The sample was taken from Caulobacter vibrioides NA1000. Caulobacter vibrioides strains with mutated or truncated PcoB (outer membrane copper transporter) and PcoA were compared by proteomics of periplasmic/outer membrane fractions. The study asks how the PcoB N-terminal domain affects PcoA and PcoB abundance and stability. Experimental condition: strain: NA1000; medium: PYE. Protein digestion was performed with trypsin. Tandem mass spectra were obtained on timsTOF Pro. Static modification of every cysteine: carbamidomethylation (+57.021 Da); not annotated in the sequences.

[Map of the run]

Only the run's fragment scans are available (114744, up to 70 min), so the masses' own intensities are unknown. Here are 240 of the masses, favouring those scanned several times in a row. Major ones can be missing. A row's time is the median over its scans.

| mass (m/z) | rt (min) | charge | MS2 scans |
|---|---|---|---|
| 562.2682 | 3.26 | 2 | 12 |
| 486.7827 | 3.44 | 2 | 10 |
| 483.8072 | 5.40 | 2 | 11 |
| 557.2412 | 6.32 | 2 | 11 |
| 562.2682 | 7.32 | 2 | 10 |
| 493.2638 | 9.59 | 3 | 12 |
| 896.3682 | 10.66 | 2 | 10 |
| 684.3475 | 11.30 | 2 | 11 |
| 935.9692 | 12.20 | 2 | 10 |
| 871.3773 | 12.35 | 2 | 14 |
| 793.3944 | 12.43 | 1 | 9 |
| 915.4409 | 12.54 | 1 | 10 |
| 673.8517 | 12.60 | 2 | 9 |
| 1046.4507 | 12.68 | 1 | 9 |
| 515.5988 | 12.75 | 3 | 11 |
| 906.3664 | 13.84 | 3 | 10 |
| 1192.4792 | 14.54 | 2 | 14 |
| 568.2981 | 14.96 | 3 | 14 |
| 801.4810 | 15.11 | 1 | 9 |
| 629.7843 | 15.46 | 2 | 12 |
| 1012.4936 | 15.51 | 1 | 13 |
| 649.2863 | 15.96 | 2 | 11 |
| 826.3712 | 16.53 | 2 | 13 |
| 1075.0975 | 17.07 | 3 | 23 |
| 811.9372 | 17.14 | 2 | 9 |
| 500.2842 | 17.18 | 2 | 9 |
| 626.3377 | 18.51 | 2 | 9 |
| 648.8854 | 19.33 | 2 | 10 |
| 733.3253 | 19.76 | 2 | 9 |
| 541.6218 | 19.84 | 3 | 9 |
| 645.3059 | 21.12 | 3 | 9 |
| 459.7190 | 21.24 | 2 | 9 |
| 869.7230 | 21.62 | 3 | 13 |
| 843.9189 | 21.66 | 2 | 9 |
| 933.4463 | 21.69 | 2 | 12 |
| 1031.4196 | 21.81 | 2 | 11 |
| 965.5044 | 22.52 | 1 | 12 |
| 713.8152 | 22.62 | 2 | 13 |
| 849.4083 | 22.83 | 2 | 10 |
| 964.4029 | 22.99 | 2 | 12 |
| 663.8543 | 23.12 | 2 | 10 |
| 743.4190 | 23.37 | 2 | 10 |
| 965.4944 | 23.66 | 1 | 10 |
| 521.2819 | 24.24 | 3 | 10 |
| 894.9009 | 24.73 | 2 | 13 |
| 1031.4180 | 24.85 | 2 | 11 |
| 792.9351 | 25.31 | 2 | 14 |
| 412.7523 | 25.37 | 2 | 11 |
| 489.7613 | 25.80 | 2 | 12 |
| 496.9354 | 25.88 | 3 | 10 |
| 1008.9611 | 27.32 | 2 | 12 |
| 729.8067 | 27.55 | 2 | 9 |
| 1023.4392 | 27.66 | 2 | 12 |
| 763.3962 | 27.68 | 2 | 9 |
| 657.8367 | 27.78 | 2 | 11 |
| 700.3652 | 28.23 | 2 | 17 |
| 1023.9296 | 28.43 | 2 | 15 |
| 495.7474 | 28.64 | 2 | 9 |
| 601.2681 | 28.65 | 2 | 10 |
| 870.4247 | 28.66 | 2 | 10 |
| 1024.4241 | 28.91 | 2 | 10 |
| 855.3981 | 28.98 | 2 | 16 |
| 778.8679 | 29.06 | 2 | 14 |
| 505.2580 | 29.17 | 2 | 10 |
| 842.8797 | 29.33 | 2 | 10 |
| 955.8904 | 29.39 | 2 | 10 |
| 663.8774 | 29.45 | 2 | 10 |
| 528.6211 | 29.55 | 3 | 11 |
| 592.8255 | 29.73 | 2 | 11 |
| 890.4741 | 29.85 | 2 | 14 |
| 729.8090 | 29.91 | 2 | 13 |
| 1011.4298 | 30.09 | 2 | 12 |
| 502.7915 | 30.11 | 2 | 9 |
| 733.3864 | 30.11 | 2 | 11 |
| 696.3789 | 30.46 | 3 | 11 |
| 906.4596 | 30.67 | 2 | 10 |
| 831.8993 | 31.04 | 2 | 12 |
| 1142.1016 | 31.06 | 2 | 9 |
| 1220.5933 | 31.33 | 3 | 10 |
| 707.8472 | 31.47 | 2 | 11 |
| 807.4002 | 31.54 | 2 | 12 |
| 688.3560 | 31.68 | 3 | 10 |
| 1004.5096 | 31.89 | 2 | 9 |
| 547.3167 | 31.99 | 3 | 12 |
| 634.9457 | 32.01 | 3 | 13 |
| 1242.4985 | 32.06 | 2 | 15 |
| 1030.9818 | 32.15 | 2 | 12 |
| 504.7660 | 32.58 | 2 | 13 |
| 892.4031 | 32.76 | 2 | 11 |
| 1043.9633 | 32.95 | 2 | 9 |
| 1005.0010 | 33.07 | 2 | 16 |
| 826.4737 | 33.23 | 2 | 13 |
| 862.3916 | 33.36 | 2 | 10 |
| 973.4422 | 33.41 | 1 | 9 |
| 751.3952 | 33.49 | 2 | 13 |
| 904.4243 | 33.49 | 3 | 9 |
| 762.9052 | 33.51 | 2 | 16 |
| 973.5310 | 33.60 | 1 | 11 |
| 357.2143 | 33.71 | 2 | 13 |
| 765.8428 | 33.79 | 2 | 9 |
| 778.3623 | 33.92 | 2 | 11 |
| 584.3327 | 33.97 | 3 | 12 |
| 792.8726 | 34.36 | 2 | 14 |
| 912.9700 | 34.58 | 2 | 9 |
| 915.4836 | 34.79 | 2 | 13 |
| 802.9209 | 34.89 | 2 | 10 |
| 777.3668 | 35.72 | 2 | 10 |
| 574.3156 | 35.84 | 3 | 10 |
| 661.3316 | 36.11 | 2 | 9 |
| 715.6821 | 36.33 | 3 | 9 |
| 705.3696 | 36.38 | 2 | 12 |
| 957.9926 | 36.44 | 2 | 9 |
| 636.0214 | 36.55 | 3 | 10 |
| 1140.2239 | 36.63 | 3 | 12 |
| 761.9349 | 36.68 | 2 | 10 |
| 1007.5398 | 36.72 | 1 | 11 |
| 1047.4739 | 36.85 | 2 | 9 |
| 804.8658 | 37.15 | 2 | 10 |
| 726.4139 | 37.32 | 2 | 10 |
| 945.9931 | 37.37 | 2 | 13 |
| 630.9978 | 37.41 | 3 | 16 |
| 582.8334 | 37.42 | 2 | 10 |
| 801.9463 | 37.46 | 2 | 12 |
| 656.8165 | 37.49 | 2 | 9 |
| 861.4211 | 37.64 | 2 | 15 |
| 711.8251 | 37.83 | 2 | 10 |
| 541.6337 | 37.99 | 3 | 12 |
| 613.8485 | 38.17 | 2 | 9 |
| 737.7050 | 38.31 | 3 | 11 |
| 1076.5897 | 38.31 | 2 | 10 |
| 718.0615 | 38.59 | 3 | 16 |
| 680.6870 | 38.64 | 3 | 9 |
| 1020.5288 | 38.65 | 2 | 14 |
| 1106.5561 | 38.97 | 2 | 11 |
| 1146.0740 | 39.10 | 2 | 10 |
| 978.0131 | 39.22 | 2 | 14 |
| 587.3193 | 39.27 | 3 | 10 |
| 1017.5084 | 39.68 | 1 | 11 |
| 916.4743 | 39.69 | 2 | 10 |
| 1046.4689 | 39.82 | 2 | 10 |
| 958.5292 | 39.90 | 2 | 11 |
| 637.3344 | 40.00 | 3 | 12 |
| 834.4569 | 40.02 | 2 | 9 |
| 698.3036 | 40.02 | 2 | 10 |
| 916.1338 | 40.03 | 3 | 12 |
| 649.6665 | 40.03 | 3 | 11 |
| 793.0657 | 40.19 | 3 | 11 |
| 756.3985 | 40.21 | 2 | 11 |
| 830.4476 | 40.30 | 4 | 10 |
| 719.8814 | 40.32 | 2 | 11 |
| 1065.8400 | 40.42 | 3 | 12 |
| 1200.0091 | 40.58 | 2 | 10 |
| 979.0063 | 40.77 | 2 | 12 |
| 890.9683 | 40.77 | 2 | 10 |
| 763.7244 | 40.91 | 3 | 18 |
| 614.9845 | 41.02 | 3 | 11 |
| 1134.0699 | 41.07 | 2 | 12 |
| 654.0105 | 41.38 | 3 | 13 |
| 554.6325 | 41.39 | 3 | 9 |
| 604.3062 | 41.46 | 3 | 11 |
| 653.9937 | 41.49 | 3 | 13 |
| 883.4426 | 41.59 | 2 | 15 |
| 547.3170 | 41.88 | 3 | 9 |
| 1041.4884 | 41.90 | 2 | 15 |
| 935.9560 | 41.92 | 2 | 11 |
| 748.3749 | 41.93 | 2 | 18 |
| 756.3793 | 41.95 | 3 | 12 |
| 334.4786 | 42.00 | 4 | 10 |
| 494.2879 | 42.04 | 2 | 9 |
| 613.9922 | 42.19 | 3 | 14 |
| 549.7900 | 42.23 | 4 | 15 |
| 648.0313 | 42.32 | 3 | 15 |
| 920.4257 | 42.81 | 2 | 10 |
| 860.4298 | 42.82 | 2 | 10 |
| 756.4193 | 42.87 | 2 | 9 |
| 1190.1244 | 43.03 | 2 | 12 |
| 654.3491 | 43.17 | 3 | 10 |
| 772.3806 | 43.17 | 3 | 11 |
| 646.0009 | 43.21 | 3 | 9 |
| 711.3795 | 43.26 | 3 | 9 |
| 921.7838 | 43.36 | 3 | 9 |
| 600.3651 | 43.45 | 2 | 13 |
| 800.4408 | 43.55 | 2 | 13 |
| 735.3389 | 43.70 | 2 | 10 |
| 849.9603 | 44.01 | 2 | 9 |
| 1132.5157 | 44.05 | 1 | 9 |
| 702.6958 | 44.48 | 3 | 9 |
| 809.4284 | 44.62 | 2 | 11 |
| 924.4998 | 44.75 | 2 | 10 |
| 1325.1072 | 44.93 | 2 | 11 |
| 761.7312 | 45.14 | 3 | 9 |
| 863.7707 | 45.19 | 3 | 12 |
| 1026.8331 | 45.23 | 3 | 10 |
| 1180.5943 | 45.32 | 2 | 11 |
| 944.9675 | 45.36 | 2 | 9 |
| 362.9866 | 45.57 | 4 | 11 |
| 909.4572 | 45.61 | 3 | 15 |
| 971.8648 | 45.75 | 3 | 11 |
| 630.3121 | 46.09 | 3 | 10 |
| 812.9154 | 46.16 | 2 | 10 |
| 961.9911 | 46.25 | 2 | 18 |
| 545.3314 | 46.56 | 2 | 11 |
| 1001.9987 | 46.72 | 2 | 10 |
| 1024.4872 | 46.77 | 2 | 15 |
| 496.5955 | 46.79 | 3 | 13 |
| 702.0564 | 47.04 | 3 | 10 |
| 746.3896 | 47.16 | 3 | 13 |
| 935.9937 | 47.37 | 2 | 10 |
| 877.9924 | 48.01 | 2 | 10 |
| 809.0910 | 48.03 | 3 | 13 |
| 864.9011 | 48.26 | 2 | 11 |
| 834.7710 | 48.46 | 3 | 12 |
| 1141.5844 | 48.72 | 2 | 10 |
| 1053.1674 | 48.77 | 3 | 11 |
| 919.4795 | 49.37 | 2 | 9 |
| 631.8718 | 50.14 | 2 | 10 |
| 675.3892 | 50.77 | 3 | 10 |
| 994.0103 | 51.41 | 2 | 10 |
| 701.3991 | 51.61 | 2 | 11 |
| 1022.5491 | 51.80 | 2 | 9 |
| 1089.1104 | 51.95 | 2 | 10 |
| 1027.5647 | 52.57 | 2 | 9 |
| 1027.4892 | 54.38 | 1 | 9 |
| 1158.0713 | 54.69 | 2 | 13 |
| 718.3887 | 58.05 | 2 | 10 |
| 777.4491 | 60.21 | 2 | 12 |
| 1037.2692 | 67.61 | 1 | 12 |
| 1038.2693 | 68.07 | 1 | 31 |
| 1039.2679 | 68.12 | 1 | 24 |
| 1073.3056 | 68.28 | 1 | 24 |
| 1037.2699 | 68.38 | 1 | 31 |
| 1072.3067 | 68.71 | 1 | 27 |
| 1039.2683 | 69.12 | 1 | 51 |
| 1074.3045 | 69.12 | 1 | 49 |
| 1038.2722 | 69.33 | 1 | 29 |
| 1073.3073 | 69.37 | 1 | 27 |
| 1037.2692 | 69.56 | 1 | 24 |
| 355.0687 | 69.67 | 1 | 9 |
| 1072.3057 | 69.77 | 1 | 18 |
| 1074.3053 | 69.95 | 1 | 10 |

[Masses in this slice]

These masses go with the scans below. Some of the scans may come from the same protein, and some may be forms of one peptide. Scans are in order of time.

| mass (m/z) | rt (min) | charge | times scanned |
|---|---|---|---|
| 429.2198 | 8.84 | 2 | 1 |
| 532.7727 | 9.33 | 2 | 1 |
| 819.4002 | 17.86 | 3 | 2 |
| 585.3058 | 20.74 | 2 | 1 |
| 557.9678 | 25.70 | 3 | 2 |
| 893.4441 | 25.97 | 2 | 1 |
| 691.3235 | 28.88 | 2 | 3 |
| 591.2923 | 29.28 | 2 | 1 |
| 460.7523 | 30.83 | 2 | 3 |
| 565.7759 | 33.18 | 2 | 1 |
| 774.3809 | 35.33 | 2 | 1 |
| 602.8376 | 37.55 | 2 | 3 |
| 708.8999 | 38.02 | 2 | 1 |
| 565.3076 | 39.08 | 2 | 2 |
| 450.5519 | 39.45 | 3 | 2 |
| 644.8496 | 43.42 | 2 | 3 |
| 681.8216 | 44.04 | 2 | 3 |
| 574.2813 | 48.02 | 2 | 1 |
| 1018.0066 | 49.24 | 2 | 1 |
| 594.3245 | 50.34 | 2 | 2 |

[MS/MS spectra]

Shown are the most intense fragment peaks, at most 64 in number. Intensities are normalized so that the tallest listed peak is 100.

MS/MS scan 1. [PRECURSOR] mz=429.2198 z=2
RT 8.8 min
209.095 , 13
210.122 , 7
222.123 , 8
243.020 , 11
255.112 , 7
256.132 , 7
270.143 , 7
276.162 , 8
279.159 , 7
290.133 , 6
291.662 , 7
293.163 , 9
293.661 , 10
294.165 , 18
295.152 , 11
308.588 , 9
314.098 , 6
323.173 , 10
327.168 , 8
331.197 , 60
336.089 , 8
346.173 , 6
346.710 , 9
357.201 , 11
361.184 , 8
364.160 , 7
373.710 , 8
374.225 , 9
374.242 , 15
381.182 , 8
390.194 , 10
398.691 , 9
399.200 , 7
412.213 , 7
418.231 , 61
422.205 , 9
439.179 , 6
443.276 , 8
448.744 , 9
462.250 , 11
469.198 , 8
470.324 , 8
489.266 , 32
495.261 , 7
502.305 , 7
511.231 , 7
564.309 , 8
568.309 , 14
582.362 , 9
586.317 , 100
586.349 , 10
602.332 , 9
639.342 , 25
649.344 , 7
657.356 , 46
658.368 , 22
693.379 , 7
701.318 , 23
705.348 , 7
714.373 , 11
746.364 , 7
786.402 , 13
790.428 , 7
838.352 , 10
Fragment ions: 293.66 = y6 2+ | 327.17 = internal APAS | 331.20 = y3 | 418.23 = y4 | 422.21 = b5-H2O | 489.27 = y5 | 568.31 = y6-H2O | 586.32 = y6 | 639.34 = y7-H2O | 657.36 = y7 | 786.40 = y8
Top candidate: AEAPASPSK
Conf.: 98%
Source protein: Cell division protein FtsQ (ftsQ, B8H082)

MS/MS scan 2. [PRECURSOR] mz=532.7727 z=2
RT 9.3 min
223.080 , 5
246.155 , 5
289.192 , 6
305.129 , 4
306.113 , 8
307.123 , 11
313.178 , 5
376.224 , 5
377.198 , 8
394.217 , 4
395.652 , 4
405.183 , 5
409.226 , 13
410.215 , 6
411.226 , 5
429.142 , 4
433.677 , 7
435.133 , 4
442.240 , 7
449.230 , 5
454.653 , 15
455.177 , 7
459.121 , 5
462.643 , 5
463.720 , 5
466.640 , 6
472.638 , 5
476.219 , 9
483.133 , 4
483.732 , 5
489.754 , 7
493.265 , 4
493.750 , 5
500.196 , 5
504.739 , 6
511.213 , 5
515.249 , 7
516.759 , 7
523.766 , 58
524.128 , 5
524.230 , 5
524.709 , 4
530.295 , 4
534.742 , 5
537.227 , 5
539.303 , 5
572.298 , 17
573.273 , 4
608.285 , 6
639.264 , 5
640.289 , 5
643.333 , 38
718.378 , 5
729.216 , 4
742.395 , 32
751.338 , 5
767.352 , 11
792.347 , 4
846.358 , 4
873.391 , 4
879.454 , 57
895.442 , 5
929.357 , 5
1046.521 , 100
Fragment ions: 305.13 = b3-H2O | 306.11 = b3-NH3 | 405.18 = b4-NH3 | 409.23 = y3 | 476.22 = b5-NH3 | 523.77 = prec-H2O 2+ | 572.30 = y4 | 643.33 = y5 | 742.40 = y6 | 873.39 = b8-NH3 | 879.45 = y7
Top candidate: QGHVAYPHR
Conf.: 99%
Source protein: Succinyl-diaminopimelate desuccinylase (dapE, B8GYE7)

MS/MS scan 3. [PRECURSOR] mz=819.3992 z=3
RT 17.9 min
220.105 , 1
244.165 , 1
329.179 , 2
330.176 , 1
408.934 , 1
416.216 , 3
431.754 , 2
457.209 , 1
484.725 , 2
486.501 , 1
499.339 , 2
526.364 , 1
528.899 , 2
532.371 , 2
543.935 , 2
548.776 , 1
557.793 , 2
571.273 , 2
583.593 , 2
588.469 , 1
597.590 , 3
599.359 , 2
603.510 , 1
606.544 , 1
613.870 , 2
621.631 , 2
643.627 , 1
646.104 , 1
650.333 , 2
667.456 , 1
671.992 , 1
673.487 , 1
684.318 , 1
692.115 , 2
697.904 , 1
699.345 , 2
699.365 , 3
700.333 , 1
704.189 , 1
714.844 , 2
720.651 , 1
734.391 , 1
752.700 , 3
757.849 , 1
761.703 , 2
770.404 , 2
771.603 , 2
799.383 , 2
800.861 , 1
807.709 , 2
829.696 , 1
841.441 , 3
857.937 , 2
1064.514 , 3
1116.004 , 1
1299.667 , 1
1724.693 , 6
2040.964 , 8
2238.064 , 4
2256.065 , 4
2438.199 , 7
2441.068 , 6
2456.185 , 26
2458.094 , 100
Fragment ions: 244.17 = y2 | 329.18 = b3 | 416.22 = b4 | 699.37 = y7 | 757.85 = b15 2+ | 770.40 = y8 | 799.38 = b16-H2O 2+ | 841.44 = y9 | 1064.51 = y22 2+ | 2040.96 = y21 | 2238.06 = y23-H2O | 2256.07 = y23 | 2456.19 = prec
Top candidate: TVQSPDDSTRAPATSTAAPATADPK
Conf.: 90%
Source protein: Phosphate import ATP-binding protein PstB (pstB, B8GYG4)

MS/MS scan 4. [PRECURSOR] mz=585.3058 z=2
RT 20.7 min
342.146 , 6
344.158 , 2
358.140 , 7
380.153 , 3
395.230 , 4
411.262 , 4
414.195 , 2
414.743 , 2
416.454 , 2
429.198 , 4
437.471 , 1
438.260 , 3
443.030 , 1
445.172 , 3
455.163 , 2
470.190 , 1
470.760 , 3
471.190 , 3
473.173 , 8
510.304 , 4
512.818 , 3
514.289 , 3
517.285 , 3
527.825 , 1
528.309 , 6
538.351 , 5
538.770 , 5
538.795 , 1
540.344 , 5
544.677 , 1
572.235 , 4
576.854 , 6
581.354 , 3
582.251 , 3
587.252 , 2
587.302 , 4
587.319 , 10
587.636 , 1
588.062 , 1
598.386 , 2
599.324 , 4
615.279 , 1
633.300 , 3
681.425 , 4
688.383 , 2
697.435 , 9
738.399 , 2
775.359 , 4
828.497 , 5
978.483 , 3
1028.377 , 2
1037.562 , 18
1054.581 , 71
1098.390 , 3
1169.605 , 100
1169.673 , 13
Fragment ions: 358.14 = internal PEM | 414.74 = y7 2+ | 445.17 = a4 | 455.16 = b4-H2O | 470.76 = y8-NH3 2+ | 473.17 = b4 | 572.24 = b5 | 581.35 = y5-NH3 | 598.39 = y5 | 697.44 = y6 | 828.50 = y7 | 978.48 = b9-NH3 | 1037.56 = y9-NH3 | 1054.58 = y9 | 1169.61 = prec
Top candidate: DPEMVAVRPR
Conf.: 90%
Source protein: Cell division protein FtsQ (ftsQ, B8H082)

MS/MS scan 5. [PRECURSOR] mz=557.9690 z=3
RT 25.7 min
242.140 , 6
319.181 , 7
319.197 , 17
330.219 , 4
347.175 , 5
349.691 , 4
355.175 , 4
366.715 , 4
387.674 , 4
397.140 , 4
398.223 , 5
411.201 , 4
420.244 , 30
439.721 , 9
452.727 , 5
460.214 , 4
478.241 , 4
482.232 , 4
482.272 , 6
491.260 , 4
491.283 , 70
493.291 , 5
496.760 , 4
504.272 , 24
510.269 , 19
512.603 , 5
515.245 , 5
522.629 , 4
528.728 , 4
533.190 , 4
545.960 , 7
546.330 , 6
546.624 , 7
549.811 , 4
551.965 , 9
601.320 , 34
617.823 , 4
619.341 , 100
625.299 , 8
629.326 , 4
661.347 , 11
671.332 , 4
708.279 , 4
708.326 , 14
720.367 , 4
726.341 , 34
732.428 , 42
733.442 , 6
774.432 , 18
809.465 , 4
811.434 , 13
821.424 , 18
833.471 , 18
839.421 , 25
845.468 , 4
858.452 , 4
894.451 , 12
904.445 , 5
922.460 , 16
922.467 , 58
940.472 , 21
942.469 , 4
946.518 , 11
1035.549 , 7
Fragment ions: nothing assigned
Top candidate: unknown

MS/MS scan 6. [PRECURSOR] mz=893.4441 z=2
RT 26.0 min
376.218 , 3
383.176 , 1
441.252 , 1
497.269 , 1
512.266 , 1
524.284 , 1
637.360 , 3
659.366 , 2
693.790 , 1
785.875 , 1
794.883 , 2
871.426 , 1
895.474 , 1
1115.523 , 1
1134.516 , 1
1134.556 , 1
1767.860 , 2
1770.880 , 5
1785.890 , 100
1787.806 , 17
Fragment ions: 512.27 = b11 2+ | 524.28 = b5-NH3 | 895.47 = b9 | 1785.89 = prec
Top candidate: RPSVTPADAGAMDTLQR
Conf.: 60%
Next best: other [40%]
Source protein: Succinyl-diaminopimelate desuccinylase (dapE, B8GYE7), if the peptide is right

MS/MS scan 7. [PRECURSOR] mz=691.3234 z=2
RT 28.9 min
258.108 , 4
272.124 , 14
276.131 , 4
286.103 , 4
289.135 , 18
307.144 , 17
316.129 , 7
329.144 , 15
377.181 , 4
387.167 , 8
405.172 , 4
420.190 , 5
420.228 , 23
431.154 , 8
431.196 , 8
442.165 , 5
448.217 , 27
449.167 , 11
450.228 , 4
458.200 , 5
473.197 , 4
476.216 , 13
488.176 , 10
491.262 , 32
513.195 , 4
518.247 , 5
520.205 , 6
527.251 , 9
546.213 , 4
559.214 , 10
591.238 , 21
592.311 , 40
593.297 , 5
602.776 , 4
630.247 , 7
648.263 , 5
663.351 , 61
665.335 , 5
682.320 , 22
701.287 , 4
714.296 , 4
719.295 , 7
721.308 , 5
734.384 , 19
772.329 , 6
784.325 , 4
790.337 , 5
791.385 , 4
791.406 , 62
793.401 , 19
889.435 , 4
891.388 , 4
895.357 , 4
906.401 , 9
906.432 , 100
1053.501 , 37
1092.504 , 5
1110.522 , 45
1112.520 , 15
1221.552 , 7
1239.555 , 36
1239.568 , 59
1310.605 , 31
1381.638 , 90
Fragment ions: 258.11 = internal AEG | 272.12 = b3 | 307.14 = y2 | 329.14 = b4 | 420.23 = y3 | 448.22 = a5 | 449.17 = internal EGFD | 458.20 = b5-H2O | 476.22 = b5 | 491.26 = y4 | 518.25 = y10-H2O 2+ | 527.25 = y10 2+ | 591.24 = b6 | 592.31 = y5 | 630.25 = b7-H2O | 648.26 = b7 | 663.35 = y6 | 682.32 = prec-H2O 2+ | 701.29 = b8-H2O | 719.30 = b8 | 734.38 = y7 | 772.33 = b9-H2O | 790.34 = b9 | 791.41 = y8 | 891.39 = b10 | 906.43 = y9 | 1053.50 = y10 | 1092.50 = y11-H2O | 1110.52 = y11 | 1221.55 = y12-H2O | 1239.57 = y12 | 1310.61 = y13 | 1381.64 = prec
Top candidate: AAEGFDGAATALCK
Conf.: 99%
Source protein: Succinyl-diaminopimelate desuccinylase (dapE, B8GYE7)

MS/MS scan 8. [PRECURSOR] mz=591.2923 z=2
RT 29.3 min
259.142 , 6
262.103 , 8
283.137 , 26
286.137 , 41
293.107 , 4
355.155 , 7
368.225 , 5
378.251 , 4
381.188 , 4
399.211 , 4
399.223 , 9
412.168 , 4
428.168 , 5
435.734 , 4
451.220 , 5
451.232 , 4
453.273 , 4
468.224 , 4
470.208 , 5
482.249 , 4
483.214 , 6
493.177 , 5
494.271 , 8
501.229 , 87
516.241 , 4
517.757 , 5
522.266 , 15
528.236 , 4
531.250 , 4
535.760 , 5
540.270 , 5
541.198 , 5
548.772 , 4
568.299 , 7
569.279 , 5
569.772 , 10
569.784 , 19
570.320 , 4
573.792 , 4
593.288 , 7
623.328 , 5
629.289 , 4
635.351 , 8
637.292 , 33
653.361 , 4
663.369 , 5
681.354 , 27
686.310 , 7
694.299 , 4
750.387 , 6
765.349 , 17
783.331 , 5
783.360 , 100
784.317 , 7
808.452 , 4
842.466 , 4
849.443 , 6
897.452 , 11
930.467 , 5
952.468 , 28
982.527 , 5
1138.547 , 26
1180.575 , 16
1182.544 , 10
Fragment ions: 262.10 = y3 | 283.14 = internal PGQ | 286.14 = b3 | 399.22 = b4 | 451.23 = internal PGQPA | 483.21 = y6-H2O | 501.23 = y6 | 522.27 = internal PGQPAA | 629.29 = y7 | 653.36 = a7 | 681.35 = b7 | 686.31 = y8 | 765.35 = y9-H2O | 783.36 = y9 | 849.44 = b9
Top candidate: DAVLPGQPAADGA
Conf.: 99%
Source protein: Cell division protein FtsQ (ftsQ, B8H082)

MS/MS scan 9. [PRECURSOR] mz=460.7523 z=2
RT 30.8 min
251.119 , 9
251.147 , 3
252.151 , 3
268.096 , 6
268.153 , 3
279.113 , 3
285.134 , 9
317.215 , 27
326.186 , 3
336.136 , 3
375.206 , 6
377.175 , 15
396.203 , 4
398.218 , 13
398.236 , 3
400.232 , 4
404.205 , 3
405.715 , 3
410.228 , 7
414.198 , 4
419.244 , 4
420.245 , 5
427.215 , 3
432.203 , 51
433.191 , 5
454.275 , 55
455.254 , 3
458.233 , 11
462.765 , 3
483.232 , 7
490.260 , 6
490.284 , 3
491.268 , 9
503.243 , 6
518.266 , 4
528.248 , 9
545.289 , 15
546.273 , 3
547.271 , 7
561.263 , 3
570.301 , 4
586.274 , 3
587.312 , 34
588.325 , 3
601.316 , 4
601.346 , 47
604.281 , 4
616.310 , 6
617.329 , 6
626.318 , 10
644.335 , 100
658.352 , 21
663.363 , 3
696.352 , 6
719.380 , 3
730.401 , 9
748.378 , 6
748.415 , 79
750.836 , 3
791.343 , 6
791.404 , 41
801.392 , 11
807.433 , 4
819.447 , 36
Fragment ions: 317.22 = y3 | 398.22 = internal FHL | 410.23 = y7 2+ | 432.20 = internal FFH | 454.28 = y4 | 586.27 = b5-H2O | 601.35 = y5 | 604.28 = b5 | 748.42 = y6 | 819.45 = y7
Top candidate: TAFFHLGK
Conf.: 99%
Source protein: Phosphate import ATP-binding protein PstB (pstB, B8GYG4)
Probable second peptide in the scan: MFGPLSDR, charge 2, m/z 461.72; its peaks: 279.11 = b2 | 336.14 = b3 | 377.18 = y3 | 433.19 = b4 | 490.26 = y4 | 546.27 = b5 | 587.31 = y5 | 644.34 = y6 | 791.40 = y7

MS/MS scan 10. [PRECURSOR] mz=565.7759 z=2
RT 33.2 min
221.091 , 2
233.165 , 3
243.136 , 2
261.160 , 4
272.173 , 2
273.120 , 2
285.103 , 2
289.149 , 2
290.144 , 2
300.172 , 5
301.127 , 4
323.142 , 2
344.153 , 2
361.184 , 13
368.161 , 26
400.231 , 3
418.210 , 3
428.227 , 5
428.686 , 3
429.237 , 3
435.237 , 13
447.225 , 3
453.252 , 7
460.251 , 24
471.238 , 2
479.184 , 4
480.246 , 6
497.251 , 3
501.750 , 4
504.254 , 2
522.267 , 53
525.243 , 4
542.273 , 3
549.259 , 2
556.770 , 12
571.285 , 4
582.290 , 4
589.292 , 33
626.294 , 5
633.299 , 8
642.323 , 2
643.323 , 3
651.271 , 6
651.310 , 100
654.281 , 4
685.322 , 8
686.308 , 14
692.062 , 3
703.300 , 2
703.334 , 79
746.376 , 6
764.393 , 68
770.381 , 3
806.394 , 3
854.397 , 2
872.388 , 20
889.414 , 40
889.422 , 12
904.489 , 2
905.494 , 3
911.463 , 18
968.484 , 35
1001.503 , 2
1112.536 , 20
Fragment ions: 273.12 = y2-NH3 | 290.14 = y2 | 344.15 = y3-NH3 | 361.18 = y3 | 400.23 = a4 | 428.23 = b4 | 460.25 = y4 | 501.75 = y8 2+ | 525.24 = b5-NH3 | 542.27 = b5 | 556.77 = prec-H2O 2+ | 571.29 = y5-H2O | 589.29 = y5 | 654.28 = b6-NH3 | 685.32 = y6-H2O | 686.31 = y6-NH3 | 703.33 = y6 | 770.38 = b7 | 872.39 = y7-NH3 | 889.41 = y7
Top candidate: AGLWNEVADR
Conf.: 90%
Source protein: Phosphate import ATP-binding protein PstB (pstB, B8GYG4)
Probable second peptide in the scan: YGFIESPYR, charge 2, m/z 566.28; its peaks: 221.09 = b2 | 368.16 = b3 | 435.24 = y3 | 522.27 = y4 | 651.31 = y5 | 764.39 = y6 | 911.46 = y7 | 968.48 = y8

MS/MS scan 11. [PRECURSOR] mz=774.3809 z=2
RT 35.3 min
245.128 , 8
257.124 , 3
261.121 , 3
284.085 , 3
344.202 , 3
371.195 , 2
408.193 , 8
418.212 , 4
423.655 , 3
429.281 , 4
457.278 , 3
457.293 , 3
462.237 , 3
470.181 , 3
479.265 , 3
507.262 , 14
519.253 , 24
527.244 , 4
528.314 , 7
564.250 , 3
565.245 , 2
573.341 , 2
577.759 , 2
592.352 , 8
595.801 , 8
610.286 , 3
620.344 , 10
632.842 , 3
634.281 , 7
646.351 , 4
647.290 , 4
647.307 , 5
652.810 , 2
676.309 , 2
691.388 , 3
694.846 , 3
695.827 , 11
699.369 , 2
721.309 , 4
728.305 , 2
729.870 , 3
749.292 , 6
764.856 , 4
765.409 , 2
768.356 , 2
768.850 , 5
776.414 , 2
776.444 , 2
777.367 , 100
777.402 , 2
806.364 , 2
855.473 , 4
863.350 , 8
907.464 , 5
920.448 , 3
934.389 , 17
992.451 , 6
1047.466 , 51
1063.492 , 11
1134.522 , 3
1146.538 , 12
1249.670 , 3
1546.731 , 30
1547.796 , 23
Fragment ions: 564.25 = y5 | 806.36 = y7 | 855.47 = b8 | 992.45 = y8 | 1063.49 = y9 | 1134.52 = y10
Top candidate: GKDLAAWIEGECAK
Conf.: 90%
Source protein: Succinyl-diaminopimelate desuccinylase (dapE, B8GYE7)

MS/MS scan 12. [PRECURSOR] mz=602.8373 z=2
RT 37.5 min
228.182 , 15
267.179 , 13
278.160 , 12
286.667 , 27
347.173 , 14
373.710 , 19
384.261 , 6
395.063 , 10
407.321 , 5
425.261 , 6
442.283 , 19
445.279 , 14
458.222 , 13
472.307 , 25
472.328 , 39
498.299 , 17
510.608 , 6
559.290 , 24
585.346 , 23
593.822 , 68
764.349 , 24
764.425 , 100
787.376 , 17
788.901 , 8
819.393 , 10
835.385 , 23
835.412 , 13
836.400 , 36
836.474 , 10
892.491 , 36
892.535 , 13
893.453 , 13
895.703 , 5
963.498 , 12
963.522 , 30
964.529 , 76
Fragment ions: 373.71 = y6-H2O 2+ | 384.26 = y3-NH3 | 472.33 = y4 | 593.82 = prec-H2O 2+ | 764.43 = y6 | 787.38 = b8-NH3 | 892.49 = y8 | 963.52 = y9
Top candidate: QLAGAYEALIR
Conf.: 90%
Source protein: Succinyl-diaminopimelate desuccinylase (dapE, B8GYE7)

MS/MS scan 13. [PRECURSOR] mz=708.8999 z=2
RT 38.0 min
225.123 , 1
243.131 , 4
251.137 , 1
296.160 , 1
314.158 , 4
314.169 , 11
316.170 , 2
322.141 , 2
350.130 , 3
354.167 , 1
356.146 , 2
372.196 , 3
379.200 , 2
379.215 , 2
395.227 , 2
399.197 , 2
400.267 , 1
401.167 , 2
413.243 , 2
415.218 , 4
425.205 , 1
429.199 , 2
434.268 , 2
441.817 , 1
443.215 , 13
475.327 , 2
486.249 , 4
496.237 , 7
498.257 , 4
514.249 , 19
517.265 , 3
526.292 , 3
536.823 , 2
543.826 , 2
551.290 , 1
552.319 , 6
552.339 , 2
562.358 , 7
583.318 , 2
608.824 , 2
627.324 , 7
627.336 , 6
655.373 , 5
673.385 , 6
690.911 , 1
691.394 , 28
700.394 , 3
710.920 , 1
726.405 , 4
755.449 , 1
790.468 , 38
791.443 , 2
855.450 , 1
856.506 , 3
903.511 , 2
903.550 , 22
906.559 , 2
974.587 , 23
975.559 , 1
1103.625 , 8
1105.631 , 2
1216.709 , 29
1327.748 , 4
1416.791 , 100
Fragment ions: 296.16 = b3-H2O | 314.17 = b3 | 415.22 = a4 | 425.21 = b4-H2O | 443.22 = b4 | 475.33 = y4 | 496.24 = b5-H2O | 514.25 = b5 | 552.32 = y10 2+ | 562.36 = y5 | 627.34 = b6 | 673.39 = y12 2+ | 691.39 = y6 | 700.39 = prec-NH3 2+ | 726.41 = b7 | 790.47 = y7 | 855.45 = b8 | 903.55 = y8 | 974.59 = y9 | 1103.63 = y10 | 1216.71 = y11 | 1327.75 = y12-H2O | 1416.79 = prec
Top candidate: AELEAIVESSLKK
Conf.: 99%
Source protein: Phosphate import ATP-binding protein PstB (pstB, B8GYG4)

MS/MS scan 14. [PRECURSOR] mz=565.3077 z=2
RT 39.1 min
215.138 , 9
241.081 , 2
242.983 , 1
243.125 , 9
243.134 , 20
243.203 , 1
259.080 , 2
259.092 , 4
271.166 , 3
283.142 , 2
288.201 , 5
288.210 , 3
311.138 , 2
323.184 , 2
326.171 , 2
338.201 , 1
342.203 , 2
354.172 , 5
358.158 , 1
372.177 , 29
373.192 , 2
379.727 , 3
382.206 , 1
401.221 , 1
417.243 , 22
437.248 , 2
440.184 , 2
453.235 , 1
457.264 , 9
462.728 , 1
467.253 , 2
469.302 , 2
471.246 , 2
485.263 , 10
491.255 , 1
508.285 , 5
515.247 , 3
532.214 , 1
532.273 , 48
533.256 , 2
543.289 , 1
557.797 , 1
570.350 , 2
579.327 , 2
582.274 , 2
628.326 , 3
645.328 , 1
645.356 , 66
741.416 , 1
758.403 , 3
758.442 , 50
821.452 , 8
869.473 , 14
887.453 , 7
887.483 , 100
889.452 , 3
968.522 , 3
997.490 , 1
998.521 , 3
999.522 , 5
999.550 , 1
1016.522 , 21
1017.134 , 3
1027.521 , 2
Fragment ions: 215.14 = a2 | 241.08 = internal EE-H2O | 243.13 = b2 | 259.09 = internal EE | 288.20 = y2 | 323.18 = y5 2+ | 342.20 = internal LID | 354.17 = b3-H2O | 358.16 = internal IDE | 372.18 = b3 | 379.73 = y6 2+ | 417.24 = y3 | 457.26 = a4 | 467.25 = b4-H2O | 471.25 = internal ELID | 485.26 = b4 | 515.25 = y4-NH3 | 532.27 = y4 | 628.33 = y5-NH3 | 645.36 = y5 | 741.42 = y6-NH3 | 758.44 = y6 | 869.47 = y7-H2O | 887.48 = y7 | 998.52 = y8-H2O | 1016.52 = y8
Top candidate: IEELIDELR
Conf.: 99%
Source protein: Phosphate import ATP-binding protein PstB (pstB, B8GYG4)
Probable second peptide in the scan: YFEIAAVYR, charge 2, m/z 566.29; its peaks: 311.14 = b2 | 437.25 = y3 | 440.18 = b3 | 508.29 = y4 | 579.33 = y5 | 821.45 = y7 | 968.52 = y8

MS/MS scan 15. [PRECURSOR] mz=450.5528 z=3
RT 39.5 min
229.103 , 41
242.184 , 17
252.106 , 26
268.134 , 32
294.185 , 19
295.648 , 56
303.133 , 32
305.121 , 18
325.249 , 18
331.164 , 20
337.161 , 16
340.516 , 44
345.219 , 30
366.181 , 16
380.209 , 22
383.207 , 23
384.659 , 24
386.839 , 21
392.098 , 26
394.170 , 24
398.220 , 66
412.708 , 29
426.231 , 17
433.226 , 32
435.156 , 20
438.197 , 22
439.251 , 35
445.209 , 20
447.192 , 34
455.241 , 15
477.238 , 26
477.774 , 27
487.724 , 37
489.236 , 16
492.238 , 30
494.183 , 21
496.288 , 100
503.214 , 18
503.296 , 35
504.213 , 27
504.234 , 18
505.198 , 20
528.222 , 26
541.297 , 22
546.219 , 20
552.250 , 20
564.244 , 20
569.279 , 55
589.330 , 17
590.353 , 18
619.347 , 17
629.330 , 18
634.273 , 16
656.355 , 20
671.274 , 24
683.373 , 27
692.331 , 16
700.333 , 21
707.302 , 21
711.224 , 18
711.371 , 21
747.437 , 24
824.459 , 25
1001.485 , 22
Fragment ions: nothing assigned
Top candidate: unassigned

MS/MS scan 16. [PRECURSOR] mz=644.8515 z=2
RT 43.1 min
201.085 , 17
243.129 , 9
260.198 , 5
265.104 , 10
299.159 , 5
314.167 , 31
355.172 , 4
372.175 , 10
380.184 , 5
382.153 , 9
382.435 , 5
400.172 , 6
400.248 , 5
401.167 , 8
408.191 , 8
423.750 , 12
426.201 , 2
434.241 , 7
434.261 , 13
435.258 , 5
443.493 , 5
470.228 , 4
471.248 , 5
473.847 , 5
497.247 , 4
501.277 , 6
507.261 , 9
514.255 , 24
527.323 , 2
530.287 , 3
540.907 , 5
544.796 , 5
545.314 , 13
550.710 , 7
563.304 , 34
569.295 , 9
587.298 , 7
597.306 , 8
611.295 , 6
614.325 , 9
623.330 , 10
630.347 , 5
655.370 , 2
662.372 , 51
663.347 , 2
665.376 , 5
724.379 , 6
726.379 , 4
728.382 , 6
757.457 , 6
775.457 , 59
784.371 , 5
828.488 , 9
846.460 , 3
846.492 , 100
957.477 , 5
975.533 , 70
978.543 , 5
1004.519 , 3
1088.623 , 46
Relative to scan 13, the neutral mass is about 128.10 Da lighter. Shared peaks include that scan's b3 and b5. Shifted by that mass: scan 13's y5 to 434.26 (y4 here), y6 to 563.30 (y5 here), y7 to 662.37 (y6 here), y8 to 775.46 (y7 here), y9 to 846.49 (y8 here).
Fragment ions: 201.09 = b2 | 260.20 = y2 | 314.17 = b3 | 372.18 = internal ELE | 423.75 = y8 2+ | 434.26 = y4 | 514.26 = b5 | 563.30 = y5 | 662.37 = y6 | 775.46 = y7 | 828.49 = y8-H2O | 846.49 = y8 | 975.53 = y9 | 1088.62 = y10
Top candidate: AELEAIVESSLK
Conf.: 99%
Source protein: Phosphate import ATP-binding protein PstB (pstB, B8GYG4)

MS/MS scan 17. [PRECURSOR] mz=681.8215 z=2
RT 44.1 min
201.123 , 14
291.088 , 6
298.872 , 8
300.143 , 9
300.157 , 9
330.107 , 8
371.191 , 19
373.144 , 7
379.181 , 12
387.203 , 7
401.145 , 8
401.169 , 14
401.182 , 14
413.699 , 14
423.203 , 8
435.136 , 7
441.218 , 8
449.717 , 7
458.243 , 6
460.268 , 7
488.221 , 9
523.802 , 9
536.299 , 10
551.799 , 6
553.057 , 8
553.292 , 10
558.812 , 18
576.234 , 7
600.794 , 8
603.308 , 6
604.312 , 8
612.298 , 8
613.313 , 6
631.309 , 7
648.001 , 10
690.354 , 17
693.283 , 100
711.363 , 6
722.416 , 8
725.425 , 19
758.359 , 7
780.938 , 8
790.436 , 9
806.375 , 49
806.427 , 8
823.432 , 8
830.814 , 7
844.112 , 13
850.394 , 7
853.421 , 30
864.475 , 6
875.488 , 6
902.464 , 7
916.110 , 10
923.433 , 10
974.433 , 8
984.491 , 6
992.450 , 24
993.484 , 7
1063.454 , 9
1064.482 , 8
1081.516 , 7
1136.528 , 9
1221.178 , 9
Fragment ions: 201.12 = a2 | 300.16 = b3 | 371.19 = b4 | 488.22 = y8-NH3 2+ | 693.28 = y6 | 806.38 = y7 | 974.43 = y8-H2O | 992.45 = y8
Top candidate: DLAAWIEGECAK
Conf.: 90%
Source protein: Succinyl-diaminopimelate desuccinylase (dapE, B8GYE7)

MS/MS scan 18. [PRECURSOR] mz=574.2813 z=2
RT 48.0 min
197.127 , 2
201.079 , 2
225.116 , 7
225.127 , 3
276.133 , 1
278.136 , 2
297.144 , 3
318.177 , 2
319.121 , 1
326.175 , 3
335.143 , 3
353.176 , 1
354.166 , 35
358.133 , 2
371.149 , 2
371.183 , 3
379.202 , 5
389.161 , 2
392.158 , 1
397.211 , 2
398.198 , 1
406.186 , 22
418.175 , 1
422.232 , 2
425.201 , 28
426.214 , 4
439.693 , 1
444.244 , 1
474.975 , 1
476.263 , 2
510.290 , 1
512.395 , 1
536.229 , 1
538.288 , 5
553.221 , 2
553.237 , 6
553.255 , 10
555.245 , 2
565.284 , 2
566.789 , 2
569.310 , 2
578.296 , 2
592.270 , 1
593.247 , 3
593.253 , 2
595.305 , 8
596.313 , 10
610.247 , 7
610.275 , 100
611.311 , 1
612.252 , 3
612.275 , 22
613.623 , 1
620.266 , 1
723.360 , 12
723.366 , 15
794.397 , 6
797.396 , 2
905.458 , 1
Fragment ions: 197.13 = a2 | 276.13 = internal GFA | 326.18 = a3 | 354.17 = b3 | 389.16 = y3-NH3 | 397.21 = a4 | 406.19 = y3 | 425.20 = b4 | 510.29 = a5 | 536.23 = y4-NH3 | 538.29 = b5 | 553.26 = y4 | 593.25 = y5-NH3 | 595.31 = b6 | 610.28 = y5 | 723.36 = y6 | 794.40 = y7
Top candidate: [Gln->pyro-Glu]-QLEALGFACR
Conf.: 99%
Source protein: Succinyl-diaminopimelate desuccinylase (dapE, B8GYE7)

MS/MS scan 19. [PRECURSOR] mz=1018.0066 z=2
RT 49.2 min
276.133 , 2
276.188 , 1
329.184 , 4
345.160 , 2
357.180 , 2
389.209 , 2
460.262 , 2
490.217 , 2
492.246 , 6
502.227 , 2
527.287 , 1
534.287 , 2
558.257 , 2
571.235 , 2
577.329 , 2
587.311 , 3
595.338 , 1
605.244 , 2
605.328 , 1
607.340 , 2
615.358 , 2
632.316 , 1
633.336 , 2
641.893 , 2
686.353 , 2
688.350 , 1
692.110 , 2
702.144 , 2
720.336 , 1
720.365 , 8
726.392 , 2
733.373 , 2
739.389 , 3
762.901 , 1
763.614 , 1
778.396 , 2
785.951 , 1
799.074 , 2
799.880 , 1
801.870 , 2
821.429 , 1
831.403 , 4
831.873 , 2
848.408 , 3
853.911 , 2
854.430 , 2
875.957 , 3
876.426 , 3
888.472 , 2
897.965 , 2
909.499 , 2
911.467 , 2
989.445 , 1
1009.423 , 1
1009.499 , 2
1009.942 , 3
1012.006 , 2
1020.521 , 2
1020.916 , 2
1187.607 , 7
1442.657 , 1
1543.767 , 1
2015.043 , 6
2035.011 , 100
Fragment ions: 329.18 = b4 | 389.21 = y3 | 492.25 = b5 | 577.33 = a6 | 587.31 = b6-H2O | 605.33 = b6 | 688.35 = y6 | 720.37 = b7 | 831.40 = b8-NH3 | 848.41 = b8 | 853.91 = y15 2+ | 876.43 = y8 | 1009.50 = prec-NH3 2+ | 1187.61 = y11 | 1543.77 = y14 | 2035.01 = prec
Top candidate: ASGLYLDQPTLGMDLADVR
Conf.: 90%
Source protein: Cell division protein FtsQ (ftsQ, B8H082)

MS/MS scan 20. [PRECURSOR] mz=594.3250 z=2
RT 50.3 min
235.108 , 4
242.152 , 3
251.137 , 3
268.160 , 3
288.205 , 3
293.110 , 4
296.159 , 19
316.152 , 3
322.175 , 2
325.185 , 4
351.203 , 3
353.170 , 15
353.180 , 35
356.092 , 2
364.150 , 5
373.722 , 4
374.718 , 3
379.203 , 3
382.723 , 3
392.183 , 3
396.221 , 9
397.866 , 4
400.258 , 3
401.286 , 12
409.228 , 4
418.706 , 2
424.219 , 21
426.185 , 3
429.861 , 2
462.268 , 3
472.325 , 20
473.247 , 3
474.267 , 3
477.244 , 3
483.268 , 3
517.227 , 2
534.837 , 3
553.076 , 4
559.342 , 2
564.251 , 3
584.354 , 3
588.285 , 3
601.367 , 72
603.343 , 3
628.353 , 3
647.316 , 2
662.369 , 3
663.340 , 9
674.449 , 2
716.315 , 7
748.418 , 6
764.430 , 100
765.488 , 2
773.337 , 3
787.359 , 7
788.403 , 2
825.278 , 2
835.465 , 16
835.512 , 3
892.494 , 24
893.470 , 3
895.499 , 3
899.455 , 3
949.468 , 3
Against scan 12, the neutral mass is about 17.02 Da lighter. Recurring here: that scan's y4, y6 and y8.
Fragment ions: 235.11 = internal AY | 268.16 = a3 | 288.21 = y2 | 296.16 = b3 | 325.19 = a4 | 353.18 = b4 | 364.15 = internal AYE | 382.72 = y6 2+ | 396.22 = a5 | 401.29 = y3 | 409.23 = y7-H2O 2+ | 424.22 = b5 | 472.33 = y4 | 601.37 = y5 | 716.32 = b7 | 764.43 = y6 | 787.36 = b8 | 835.47 = y7 | 892.49 = y8
Top candidate: [Gln->pyro-Glu]-QLAGAYEALIR
Conf.: 99%
Source protein: Succinyl-diaminopimelate desuccinylase (dapE, B8GYE7)

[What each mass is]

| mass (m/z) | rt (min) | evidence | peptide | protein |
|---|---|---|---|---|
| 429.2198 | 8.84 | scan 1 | AEAPASPSK | ftsQ |
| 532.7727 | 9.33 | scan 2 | QGHVAYPHR | dapE |
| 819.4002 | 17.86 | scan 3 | TVQSPDDSTRAPATSTAAPATADPK | pstB |
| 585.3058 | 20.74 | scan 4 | DPEMVAVRPR | ftsQ |
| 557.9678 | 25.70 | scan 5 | not assigned | - |
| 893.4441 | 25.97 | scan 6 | RPSVTPADAGAMDTLQR (uncertain) | dapE, if the peptide is right |
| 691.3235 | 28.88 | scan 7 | AAEGFDGAATALCK | dapE |
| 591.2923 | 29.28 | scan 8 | DAVLPGQPAADGA | ftsQ |
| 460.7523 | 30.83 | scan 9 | TAFFHLGK | pstB |
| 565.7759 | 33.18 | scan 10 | AGLWNEVADR | pstB |
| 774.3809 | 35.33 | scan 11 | GKDLAAWIEGECAK | dapE |
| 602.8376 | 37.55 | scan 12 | QLAGAYEALIR | dapE |
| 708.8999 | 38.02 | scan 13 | AELEAIVESSLKK | pstB |
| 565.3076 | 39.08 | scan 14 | IEELIDELR | pstB |
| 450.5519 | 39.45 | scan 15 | not assigned | - |
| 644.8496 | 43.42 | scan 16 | AELEAIVESSLK | pstB |
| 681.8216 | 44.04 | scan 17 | DLAAWIEGECAK | dapE |
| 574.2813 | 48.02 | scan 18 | [Gln->pyro-Glu]-QLEALGFACR | dapE |
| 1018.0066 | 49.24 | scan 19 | ASGLYLDQPTLGMDLADVR | ftsQ |
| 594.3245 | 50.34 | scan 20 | [Gln->pyro-Glu]-QLAGAYEALIR | dapE |

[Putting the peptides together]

- Scans 1, 4, 8 and 19: 4 peptides of Cell division protein FtsQ (ftsQ, B8H082). These scans cover residues 17-25, 115-133 and 280-302 of its 302 residues.
- Scans 2, 7, 11, 12, 17, 18 and 20: 6 peptides of Succinyl-diaminopimelate desuccinylase (dapE, B8GYE7). These scans cover residues 40-49, 196-204, 269-296 and 369-379 of its 386 residues. Scan 6 may belong here too.
- Scans 3, 9, 10, 13, 14 and 16: 6 peptides of Phosphate import ATP-binding protein PstB (pstB, B8GYG4). These scans cover residues 2-26, 141-163, 209-217 and 239-246 of its 274 residues.